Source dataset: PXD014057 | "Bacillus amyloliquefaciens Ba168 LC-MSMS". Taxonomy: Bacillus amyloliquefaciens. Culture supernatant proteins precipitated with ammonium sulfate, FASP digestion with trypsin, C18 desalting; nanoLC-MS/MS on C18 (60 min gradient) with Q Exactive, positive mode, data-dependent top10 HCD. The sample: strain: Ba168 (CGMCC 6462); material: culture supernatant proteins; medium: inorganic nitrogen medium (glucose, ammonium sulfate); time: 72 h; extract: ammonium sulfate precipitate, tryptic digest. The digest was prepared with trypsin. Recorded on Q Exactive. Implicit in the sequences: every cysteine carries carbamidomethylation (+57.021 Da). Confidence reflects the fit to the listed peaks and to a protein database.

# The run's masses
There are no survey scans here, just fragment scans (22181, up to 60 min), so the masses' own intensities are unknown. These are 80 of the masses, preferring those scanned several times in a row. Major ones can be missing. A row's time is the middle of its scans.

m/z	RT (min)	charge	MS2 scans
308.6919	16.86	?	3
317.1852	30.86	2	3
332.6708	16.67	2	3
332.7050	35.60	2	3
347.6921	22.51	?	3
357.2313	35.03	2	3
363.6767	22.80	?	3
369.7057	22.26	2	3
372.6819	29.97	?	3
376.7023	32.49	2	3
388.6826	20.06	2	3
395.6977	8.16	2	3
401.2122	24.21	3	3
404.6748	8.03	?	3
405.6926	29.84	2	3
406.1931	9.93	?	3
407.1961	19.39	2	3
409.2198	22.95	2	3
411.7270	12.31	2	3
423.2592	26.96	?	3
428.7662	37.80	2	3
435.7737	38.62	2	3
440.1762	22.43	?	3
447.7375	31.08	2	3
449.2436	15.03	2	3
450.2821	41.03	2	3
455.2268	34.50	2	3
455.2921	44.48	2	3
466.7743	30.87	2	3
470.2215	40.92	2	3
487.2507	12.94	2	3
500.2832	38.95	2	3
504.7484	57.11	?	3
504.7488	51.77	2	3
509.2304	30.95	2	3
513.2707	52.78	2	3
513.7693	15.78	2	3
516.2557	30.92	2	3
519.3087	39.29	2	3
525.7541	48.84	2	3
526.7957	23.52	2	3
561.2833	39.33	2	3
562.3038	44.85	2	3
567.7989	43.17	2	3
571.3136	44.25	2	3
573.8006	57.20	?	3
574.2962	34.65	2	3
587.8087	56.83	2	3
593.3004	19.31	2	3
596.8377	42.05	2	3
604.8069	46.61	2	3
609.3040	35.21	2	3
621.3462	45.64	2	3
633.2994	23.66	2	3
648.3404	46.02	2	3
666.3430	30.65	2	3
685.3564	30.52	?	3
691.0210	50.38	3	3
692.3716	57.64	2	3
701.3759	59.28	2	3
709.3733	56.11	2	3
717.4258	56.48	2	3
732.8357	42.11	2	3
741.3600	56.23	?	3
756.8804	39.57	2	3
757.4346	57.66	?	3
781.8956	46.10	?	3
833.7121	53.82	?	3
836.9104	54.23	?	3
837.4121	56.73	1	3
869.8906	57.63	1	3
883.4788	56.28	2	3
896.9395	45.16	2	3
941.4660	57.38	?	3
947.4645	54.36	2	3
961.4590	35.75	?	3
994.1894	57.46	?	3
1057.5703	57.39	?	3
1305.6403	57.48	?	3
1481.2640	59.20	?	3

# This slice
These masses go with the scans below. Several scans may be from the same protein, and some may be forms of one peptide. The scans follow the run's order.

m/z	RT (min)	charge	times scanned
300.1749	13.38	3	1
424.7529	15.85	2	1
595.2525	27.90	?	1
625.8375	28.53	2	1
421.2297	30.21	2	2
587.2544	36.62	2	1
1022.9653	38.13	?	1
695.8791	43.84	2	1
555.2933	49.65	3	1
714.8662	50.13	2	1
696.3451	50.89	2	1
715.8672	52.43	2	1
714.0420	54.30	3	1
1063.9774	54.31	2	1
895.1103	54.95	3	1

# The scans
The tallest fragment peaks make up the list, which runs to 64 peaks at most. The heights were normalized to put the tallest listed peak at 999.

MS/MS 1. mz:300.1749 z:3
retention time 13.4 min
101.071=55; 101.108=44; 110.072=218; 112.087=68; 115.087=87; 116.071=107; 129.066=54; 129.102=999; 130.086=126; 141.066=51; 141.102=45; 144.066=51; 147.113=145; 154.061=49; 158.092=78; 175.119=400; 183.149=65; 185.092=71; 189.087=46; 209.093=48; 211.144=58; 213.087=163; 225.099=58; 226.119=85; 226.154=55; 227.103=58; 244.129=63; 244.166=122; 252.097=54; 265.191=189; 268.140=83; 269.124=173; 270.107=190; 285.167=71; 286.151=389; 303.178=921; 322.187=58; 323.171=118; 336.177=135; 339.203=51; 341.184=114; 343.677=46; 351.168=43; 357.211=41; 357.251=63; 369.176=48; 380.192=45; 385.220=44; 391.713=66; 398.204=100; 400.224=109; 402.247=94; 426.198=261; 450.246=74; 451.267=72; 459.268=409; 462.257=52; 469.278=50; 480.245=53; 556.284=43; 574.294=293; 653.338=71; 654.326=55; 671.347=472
Shortlist:
  VKPDGVQR (0.99)
Protein: Nucleoside diphosphate kinase (ndk, A0AAP3YBV5)
Fragment annotation:
303.178	y2
671.347	y6
459.268	y4
175.119	y1
286.151	y2-NH3
574.294	y5
270.107	PDG internal
213.087	PD internal
336.177	y6²⁺
341.184	KPD internal
400.224	y7²⁺
398.204	KPDG internal
402.247	y3
158.092	y1-NH3
285.167	y2-H2O
653.338	y6-H2O
185.092	PD-CO internal
112.087	imm. R-NH3
391.713	y7-NH3²⁺
211.144	b2-NH3
654.326	y6-NH3
226.154	KP internal
101.071	imm. Q
480.245	b5-NH3
369.176	PDGV internal
385.220	y3-NH3
101.108	imm. K
556.284	y5-H2O

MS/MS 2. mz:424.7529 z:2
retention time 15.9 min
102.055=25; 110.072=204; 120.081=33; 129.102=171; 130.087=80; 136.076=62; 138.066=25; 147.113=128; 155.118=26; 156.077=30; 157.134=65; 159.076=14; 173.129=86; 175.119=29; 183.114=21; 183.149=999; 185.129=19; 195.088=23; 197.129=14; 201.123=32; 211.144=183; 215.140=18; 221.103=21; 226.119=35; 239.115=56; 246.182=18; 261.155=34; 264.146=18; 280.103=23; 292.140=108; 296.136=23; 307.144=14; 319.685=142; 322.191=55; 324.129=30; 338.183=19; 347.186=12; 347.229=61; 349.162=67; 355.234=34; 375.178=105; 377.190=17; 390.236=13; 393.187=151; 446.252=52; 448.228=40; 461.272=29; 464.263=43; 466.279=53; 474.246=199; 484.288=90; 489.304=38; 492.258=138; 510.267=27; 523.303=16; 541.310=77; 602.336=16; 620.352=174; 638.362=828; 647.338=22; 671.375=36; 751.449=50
Shortlist:
  PLPGHTVK (0.99)
Protein: Acetylglucosaminylphosphatidylinositol deacetylase (BKP66_08830, A0AAP7TBR3)
Fragment annotation:
183.149	a2
638.362	y6
110.072	imm. H
211.144	b2
620.352	y6-H2O
129.102	y1-H2O
393.187	PGHT internal
319.685	y6²⁺
492.258	PGHTV internal
147.113	y1
292.140	PGH internal
484.288	y4
173.129	TV-CO internal
130.087	y1-NH3
541.310	y5
347.229	y3
239.115	HT internal
466.279	y4-H2O
751.449	y7
201.123	TV internal
195.088	GH internal
296.136	GHT internal
183.114	TV-H2O internal
221.103	HT-H2O internal
338.183	HTV internal
246.182	y2
523.303	y5-H2O

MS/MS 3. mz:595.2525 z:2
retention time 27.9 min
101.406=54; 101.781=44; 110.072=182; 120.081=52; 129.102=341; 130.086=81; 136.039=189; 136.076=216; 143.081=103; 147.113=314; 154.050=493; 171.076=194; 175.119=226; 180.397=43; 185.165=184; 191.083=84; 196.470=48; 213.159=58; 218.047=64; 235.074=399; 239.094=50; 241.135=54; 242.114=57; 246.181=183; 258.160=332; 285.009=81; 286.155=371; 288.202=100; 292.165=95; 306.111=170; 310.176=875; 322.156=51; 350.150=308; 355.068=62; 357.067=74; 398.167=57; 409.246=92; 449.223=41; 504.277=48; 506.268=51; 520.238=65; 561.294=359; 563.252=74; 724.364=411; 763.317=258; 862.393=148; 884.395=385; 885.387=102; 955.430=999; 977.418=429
Shortlist:
  SM[Oxidation]ACYGSELR (0.99)
Protein: Acetylglucosaminylphosphatidylinositol deacetylase (BKP66_08830, A0AAP7TBR3)
Fragment annotation:
955.430	y8
724.364	y6
235.074	b2
884.395	y7
561.294	y5
175.119	y1
136.076	imm. Y
171.076	b2-CH4SO
306.111	b3
288.202	y2
563.252	parent-CH4SO²⁺
242.114	b3-CH4SO
504.277	y4
Apparently also in the isolation window: VLDVNESEER, charge 2, m/z 595.29; its peaks: b2 213.159, y4 520.238, y6 763.317, y7 862.393, y8 977.418

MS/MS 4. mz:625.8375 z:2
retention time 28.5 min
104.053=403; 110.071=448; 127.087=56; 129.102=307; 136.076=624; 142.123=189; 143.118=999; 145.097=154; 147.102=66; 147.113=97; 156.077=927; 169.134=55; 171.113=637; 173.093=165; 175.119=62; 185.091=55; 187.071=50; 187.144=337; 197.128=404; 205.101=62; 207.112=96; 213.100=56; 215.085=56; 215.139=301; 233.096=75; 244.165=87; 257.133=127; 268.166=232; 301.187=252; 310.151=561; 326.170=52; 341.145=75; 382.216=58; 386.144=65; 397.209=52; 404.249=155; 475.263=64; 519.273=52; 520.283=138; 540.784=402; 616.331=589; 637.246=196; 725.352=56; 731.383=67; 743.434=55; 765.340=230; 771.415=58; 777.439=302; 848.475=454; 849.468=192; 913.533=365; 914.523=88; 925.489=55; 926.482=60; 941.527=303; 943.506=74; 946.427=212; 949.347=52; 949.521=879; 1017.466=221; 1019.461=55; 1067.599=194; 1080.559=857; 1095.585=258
Shortlist:
  AVMTATRPLPGH (0.99)
Protein: Acetylglucosaminylphosphatidylinositol deacetylase (BKP66_08830, A0AAP7TBR3)
Fragment annotation:
143.118	a2
156.077	y1
949.521	y9
1080.559	y10
171.113	b2
310.151	y3
848.475	y8
110.071	imm. H
104.053	imm. M
540.784	y10²⁺
913.533	a9
941.527	b9
777.439	y7
1095.585	b11
268.166	LPG internal
1067.599	a11
173.093	TA internal
145.097	TA-CO internal
520.283	y5
233.096	MT internal
731.383	b7
475.263	y9²⁺
205.101	MT-CO internal
213.100	y2
215.085	MT-H2O internal

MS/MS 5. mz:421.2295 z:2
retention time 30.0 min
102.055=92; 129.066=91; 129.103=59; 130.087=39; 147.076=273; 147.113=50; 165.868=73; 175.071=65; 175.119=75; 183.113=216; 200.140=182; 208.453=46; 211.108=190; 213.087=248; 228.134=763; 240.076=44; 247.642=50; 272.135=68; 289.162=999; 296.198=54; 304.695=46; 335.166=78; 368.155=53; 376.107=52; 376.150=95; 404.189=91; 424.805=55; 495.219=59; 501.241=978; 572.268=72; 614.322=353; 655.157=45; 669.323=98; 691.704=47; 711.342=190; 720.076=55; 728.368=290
Shortlist:
  LNLPDNR (0.99)
Protein: Acetylglucosaminylphosphatidylinositol deacetylase (BKP66_08830, A0AAP7TBR3)
Fragment annotation:
289.162	y2
501.241	y4
228.134	b2
614.322	y5
728.368	y6
213.087	PD internal
211.108	b2-NH3
711.342	y6-NH3
200.140	a2
404.189	y3
175.119	y1
272.135	y2-NH3

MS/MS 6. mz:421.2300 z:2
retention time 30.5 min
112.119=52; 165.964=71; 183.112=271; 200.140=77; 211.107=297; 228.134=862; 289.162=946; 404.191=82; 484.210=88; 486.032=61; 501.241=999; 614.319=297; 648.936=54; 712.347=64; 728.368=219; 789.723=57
The same precursor as scan 5. The peaks in common include that scan's b2, y2, y3, y4, y5 and y6.
Shortlist:
  LNLPDNR (0.99)
Protein: Acetylglucosaminylphosphatidylinositol deacetylase (BKP66_08830, A0AAP7TBR3)
Fragment annotation:
501.241	y4
289.162	y2
228.134	b2
211.107	b2-NH3
614.319	y5
728.368	y6
484.210	y4-NH3
404.191	y3
200.140	a2

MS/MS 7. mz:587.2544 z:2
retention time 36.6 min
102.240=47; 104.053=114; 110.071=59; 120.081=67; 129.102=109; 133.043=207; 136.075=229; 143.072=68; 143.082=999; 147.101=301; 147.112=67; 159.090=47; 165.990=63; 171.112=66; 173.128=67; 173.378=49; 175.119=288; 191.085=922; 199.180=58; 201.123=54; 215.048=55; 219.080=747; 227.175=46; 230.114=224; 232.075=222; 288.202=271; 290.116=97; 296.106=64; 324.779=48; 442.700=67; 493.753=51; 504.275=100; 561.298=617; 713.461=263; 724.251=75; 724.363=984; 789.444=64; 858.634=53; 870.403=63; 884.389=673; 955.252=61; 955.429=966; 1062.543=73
Compared with scan 3, this peptide measures about 16.00 Da lighter. Shared peaks include scan 3's y1, y2, y4, y5, y6, y7 and y8. Moved by the same mass: scan 3's b2 to 219.080, b3 to 290.116.
Shortlist:
  SMACYGSELR (0.99)
Protein: Acetylglucosaminylphosphatidylinositol deacetylase (BKP66_08830, A0AAP7TBR3)
Fragment annotation:
724.363	y6
955.429	y8
191.085	a2
219.080	b2
884.389	y7
561.298	y5
175.119	y1
288.202	y2
136.075	imm. Y
232.075	AC internal
133.043	imm. C(cam)
104.053	imm. M
504.275	y4
290.116	b3
442.700	y7²⁺

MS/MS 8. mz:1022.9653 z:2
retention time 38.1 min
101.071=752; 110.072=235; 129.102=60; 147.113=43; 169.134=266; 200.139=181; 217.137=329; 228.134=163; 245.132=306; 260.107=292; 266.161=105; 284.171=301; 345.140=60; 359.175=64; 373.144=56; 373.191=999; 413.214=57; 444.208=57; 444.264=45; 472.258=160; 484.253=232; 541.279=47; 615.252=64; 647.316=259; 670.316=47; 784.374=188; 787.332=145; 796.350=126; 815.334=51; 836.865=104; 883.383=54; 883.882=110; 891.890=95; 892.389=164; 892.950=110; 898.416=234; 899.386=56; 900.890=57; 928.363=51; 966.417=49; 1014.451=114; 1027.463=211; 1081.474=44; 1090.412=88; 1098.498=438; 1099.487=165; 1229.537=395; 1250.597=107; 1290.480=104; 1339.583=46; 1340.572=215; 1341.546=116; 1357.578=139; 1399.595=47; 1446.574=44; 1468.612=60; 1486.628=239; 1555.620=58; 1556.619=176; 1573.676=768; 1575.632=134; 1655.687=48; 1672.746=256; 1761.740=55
Shortlist:
  LMQVSEQMAENHYAEHK (0.99)
Protein: Nucleoside diphosphate kinase (ndk, A0AAP3YBV5)
Fragment annotation:
373.191	b3
1573.676	y13
101.071	imm. Q
1098.498	y9
1229.537	y10
217.137	a2
245.132	b2
284.171	y2
260.107	MQ internal
647.316	y5
1672.746	y14
1486.628	y12
110.072	imm. H
898.416	y7
484.253	y4
1340.572	y11-NH3
1027.463	y8
784.374	y6
200.139	QV-CO internal
1556.619	y13-NH3
892.389	y15-NH3²⁺
228.134	QV internal
472.258	b4
787.332	y13²⁺
1357.578	y11
1014.451	parent-NH3²⁺
266.161	y2-H2O
836.865	y14²⁺
891.890	y15-H2O²⁺
359.175	MQV internal
345.140	SEQ internal
1468.612	y12-H2O
129.102	y1-H2O
413.214	y3
900.890	y15²⁺
444.208	QVSE internal
1761.740	b15
966.417	y16²⁺
1655.687	y14-NH3
541.279	b5-H2O
670.316	b6-H2O
1339.583	y11-H2O
444.264	a4
1081.474	y9-NH3
147.113	y1

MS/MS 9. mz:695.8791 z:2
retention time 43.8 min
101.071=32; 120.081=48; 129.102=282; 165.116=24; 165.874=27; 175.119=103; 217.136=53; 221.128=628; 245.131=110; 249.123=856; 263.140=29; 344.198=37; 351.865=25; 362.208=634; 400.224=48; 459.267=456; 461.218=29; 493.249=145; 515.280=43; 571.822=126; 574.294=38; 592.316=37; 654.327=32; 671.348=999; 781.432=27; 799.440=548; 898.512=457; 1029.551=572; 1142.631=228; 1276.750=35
Compared with scan 1, the neutral mass is about 492.24 Da heavier. The peaks in common include that scan's y1, y4, y5, y6 and y7²⁺.
Shortlist:
  TFIMVKPDGVQR (0.99)
Protein: Nucleoside diphosphate kinase (ndk, A0AAP3YBV5)
Fragment annotation:
671.348	y6
249.123	b2
362.208	b3
221.128	a2
1029.551	y9
799.440	y7
898.512	y8
459.267	y4
1142.631	y10
493.249	b4
571.822	y10²⁺
245.131	IM internal
175.119	y1
217.136	IM-CO internal
120.081	imm. F
400.224	y7²⁺
515.280	y9²⁺
574.294	y5
592.316	b5
344.198	b3-H2O
654.327	y6-NH3
101.071	imm. Q
781.432	y7-H2O

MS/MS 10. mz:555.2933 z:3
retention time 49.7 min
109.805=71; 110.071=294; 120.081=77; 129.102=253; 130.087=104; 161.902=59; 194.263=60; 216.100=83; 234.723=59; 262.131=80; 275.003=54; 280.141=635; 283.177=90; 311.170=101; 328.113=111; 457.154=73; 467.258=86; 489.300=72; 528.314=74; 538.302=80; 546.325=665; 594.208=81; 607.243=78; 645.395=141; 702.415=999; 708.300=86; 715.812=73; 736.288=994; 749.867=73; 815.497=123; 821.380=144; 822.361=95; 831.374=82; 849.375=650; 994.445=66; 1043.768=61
Shortlist:
  AAHPDDEIIGVGGTLAK (0.99)
Protein: Acetylglucosaminylphosphatidylinositol deacetylase (BKP66_08830, A0AAP7TBR3)
Fragment annotation:
702.415	y8
736.288	b7
546.325	y6
849.375	b8
280.141	b3
110.071	imm. H
129.102	y1-H2O
821.380	a8
645.395	y7
815.497	y9
328.113	PDD internal
130.087	y1-NH3
708.300	a7
216.100	GGT internal
262.131	b3-H2O
607.243	b6
528.314	y6-H2O
457.154	PDDE internal
489.300	y5

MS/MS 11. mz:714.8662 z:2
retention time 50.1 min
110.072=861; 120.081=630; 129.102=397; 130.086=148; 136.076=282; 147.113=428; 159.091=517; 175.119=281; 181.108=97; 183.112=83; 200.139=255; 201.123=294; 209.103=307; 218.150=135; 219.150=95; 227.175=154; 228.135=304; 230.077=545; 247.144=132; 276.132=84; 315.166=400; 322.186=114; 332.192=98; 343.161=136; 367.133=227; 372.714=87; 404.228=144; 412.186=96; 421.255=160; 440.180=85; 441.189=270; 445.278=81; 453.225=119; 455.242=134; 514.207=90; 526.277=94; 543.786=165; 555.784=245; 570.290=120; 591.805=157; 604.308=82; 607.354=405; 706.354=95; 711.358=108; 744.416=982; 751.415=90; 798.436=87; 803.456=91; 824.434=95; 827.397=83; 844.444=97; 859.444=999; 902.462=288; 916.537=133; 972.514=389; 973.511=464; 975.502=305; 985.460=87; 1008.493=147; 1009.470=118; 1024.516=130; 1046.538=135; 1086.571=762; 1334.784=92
Shortlist:
  GGDINIDHSVVFR (0.99)
Protein: Acetylglucosaminylphosphatidylinositol deacetylase (BKP66_08830, A0AAP7TBR3)
Fragment annotation:
859.444	y7
744.416	y6
110.072	imm. H
1086.571	y9
120.081	imm. F
230.077	b3
973.511	y8+i
607.354	y5
315.166	a4
972.514	y8
228.135	IN internal
175.119	y1
200.139	IN-CO internal
543.786	y9²⁺
421.255	y3
404.228	y3-NH3
343.161	b4
247.144	VF internal
570.290	b6
322.186	y2
706.354	parent-NH3²⁺
219.150	VF-CO internal
372.714	y6²⁺
440.180	b5-NH3

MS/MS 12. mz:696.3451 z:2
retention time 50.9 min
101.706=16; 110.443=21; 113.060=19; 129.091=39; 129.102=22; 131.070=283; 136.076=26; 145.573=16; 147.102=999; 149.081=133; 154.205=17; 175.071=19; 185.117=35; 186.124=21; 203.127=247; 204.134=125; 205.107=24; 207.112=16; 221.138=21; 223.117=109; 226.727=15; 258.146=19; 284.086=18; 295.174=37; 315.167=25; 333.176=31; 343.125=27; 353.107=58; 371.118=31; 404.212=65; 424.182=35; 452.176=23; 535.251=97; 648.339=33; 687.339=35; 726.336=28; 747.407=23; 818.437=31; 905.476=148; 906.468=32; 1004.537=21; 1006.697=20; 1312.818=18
Shortlist:
  QGDSVSAVIMAEGK (0.99)
Protein: Acetylglucosaminylphosphatidylinositol deacetylase (BKP66_08830, A0AAP7TBR3)
Fragment annotation:
905.476	y9
204.134	y2
535.251	y5
404.212	y4
687.339	parent-H2O²⁺
648.339	y6
818.437	y8
333.176	y3
371.118	b4-NH3
726.336	b8-H2O
315.167	y3-H2O
747.407	y7
129.102	y1-H2O
1004.537	y10
186.124	y2-H2O
258.146	VSA internal
284.086	b3-NH3

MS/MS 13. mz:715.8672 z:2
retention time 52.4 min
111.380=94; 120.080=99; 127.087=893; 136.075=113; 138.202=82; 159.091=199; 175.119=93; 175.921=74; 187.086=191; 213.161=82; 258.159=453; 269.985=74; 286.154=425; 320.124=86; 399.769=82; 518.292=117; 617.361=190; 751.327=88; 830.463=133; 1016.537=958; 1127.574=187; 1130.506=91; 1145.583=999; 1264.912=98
Shortlist:
  VWEGENVVEITR (0.99)
Protein: Nucleoside diphosphate kinase (ndk, A0AAP3YBV5)
Fragment annotation:
1145.583	y10
1016.537	y9
258.159	a2
286.154	b2
159.091	imm. W
617.361	y5
1127.574	y10-H2O
830.463	y7
518.292	y4
175.119	y1

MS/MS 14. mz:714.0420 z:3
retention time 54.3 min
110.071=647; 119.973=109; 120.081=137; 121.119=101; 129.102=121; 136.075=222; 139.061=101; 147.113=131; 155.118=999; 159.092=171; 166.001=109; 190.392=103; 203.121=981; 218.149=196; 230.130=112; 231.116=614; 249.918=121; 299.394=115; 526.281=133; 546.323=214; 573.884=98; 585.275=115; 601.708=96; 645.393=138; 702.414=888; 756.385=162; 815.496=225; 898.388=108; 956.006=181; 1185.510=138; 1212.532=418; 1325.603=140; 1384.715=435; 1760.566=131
Compared with scan 10, the neutral mass is about 476.25 Da heavier. Recurring here: that scan's y6, y7, y8 and y9. Moved by the same mass: scan 10's b3 to 756.385 (b7 here), b7 to 1212.532 (b11 here).
Shortlist:
  VMVFAAHPDDEIIGVGGTLAK (0.90)
Protein: Acetylglucosaminylphosphatidylinositol deacetylase (BKP66_08830, A0AAP7TBR3)
Fragment annotation:
203.121	a2
702.414	y8
110.071	imm. H
231.116	b2
1212.532	b11
815.496	y9
546.323	y6
218.149	y2
756.385	b7
645.393	y7
120.081	imm. F
147.113	y1
129.102	y1-H2O

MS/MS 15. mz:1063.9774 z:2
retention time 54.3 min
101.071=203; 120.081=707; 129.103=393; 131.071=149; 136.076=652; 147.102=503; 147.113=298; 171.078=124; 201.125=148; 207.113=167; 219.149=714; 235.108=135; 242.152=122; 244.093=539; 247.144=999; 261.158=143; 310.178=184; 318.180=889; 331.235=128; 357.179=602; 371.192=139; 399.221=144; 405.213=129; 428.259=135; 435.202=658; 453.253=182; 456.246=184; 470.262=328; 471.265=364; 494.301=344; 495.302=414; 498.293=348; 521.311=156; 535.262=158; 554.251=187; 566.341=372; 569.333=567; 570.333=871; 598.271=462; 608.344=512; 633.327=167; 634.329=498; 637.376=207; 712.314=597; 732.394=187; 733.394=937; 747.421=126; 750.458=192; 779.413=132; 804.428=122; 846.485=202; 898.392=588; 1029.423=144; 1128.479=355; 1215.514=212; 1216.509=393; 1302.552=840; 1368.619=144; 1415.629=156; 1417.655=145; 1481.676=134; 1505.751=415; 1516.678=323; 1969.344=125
Shortlist:
  VFAYETLSSTEWNYCQK via the M+1 peak (0.99)
Protein: Acetylglucosaminylphosphatidylinositol deacetylase (BKP66_08830, A0AAP7TBR3)
Fragment annotation:
247.144	b2
318.180	b3
1302.552	y10
219.149	a2
120.081	imm. F
435.202	y3
136.076	imm. Y
712.314	y5
898.392	y6
598.271	y4
129.103	y1-H2O
1216.509	y9+i
1128.479	y8
1516.678	y12
147.113	y1
1215.514	y9
101.071	imm. Q
1415.629	y11

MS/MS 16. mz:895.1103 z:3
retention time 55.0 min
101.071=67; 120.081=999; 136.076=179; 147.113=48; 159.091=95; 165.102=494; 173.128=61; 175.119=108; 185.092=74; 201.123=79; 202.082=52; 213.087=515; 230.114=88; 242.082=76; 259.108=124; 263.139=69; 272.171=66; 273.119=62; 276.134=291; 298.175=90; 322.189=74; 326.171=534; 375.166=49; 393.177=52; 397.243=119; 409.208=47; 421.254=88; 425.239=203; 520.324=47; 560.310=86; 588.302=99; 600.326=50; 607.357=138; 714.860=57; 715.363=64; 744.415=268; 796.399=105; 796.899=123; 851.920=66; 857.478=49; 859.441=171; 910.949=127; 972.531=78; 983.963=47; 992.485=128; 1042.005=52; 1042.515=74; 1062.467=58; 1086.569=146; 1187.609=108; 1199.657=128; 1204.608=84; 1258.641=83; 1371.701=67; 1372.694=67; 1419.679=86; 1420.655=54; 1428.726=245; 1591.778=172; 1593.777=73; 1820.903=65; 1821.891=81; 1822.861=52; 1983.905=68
Relative to scan 11, the neutral mass is about 1254.59 Da heavier. Recurring here: that scan's y1, y2, y3, y5, y6, y7, y8 and y9.
Shortlist:
  FQPDIVYTQYGGDINIDHSVVFR (0.99)
Protein: Acetylglucosaminylphosphatidylinositol deacetylase (BKP66_08830, A0AAP7TBR3)
Fragment annotation:
120.081	imm. F
326.171	PDI internal
213.087	PD internal
276.134	b2
744.415	y6
1428.726	y13
425.239	PDIV internal
136.076	imm. Y
1591.778	y14
859.441	y7
1086.569	y9
607.357	y5
1199.657	y10
992.485	y17²⁺
910.949	y16²⁺
259.108	b2-NH3
796.899	y14²⁺+i
175.119	y1
796.399	y14²⁺
588.302	PDIVY internal
421.254	y3
230.114	TQ internal
1204.608	y21²⁺
1821.891	y16+i
972.531	y8
185.092	PD-CO internal
322.189	y2
1042.515	y18²⁺+i
263.139	VY internal
1372.694	y12+i
101.071	imm. Q
1371.701	y12
851.920	y15-NH3²⁺
1820.903	y16
715.363	y13²⁺+i
714.860	y13²⁺
393.177	YTQ internal
1042.005	y18²⁺
600.326	y10²⁺
375.166	YTQ-H2O internal
520.324	y4
983.963	y17-NH3²⁺

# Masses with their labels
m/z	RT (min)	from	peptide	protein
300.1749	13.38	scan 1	VKPDGVQR	ndk
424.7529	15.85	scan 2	PLPGHTVK	Acetylglucosaminylphosphatidylinositol deacetylase (A0AAP7TBR3)
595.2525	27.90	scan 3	SM[Oxidation]ACYGSELR	Acetylglucosaminylphosphatidylinositol deacetylase (A0AAP7TBR3)
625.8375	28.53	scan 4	AVMTATRPLPGH	Acetylglucosaminylphosphatidylinositol deacetylase (A0AAP7TBR3)
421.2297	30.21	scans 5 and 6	LNLPDNR	Acetylglucosaminylphosphatidylinositol deacetylase (A0AAP7TBR3)
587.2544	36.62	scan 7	SMACYGSELR	Acetylglucosaminylphosphatidylinositol deacetylase (A0AAP7TBR3)
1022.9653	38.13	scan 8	LMQVSEQMAENHYAEHK	ndk
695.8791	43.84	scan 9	TFIMVKPDGVQR	ndk
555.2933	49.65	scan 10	AAHPDDEIIGVGGTLAK	Acetylglucosaminylphosphatidylinositol deacetylase (A0AAP7TBR3)
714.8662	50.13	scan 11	GGDINIDHSVVFR	Acetylglucosaminylphosphatidylinositol deacetylase (A0AAP7TBR3)
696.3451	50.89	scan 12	QGDSVSAVIMAEGK	Acetylglucosaminylphosphatidylinositol deacetylase (A0AAP7TBR3)
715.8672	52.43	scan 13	VWEGENVVEITR	ndk
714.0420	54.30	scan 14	VMVFAAHPDDEIIGVGGTLAK	Acetylglucosaminylphosphatidylinositol deacetylase (A0AAP7TBR3)
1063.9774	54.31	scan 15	VFAYETLSSTEWNYCQK via the M+1 peak	Acetylglucosaminylphosphatidylinositol deacetylase (A0AAP7TBR3)
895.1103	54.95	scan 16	FQPDIVYTQYGGDINIDHSVVFR	Acetylglucosaminylphosphatidylinositol deacetylase (A0AAP7TBR3)

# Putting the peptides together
- Scans 1, 8, 9 and 13: 4 peptides of Nucleoside diphosphate kinase (ndk, A0AAP3YBV5). These scans cover residues 4-15, 37-53 and 74-85 of its 148 residues.
- Scans 2, 3, 4, 5, 6, 7, 10, 11, 12, 14, 15 and 16: 10 peptides of Acetylglucosaminylphosphatidylinositol deacetylase (BKP66_08830, A0AAP7TBR3). These scans cover residues 3-23, 27-40, 77-83, 103-140, 142-158 and 179-188 of its 225 residues.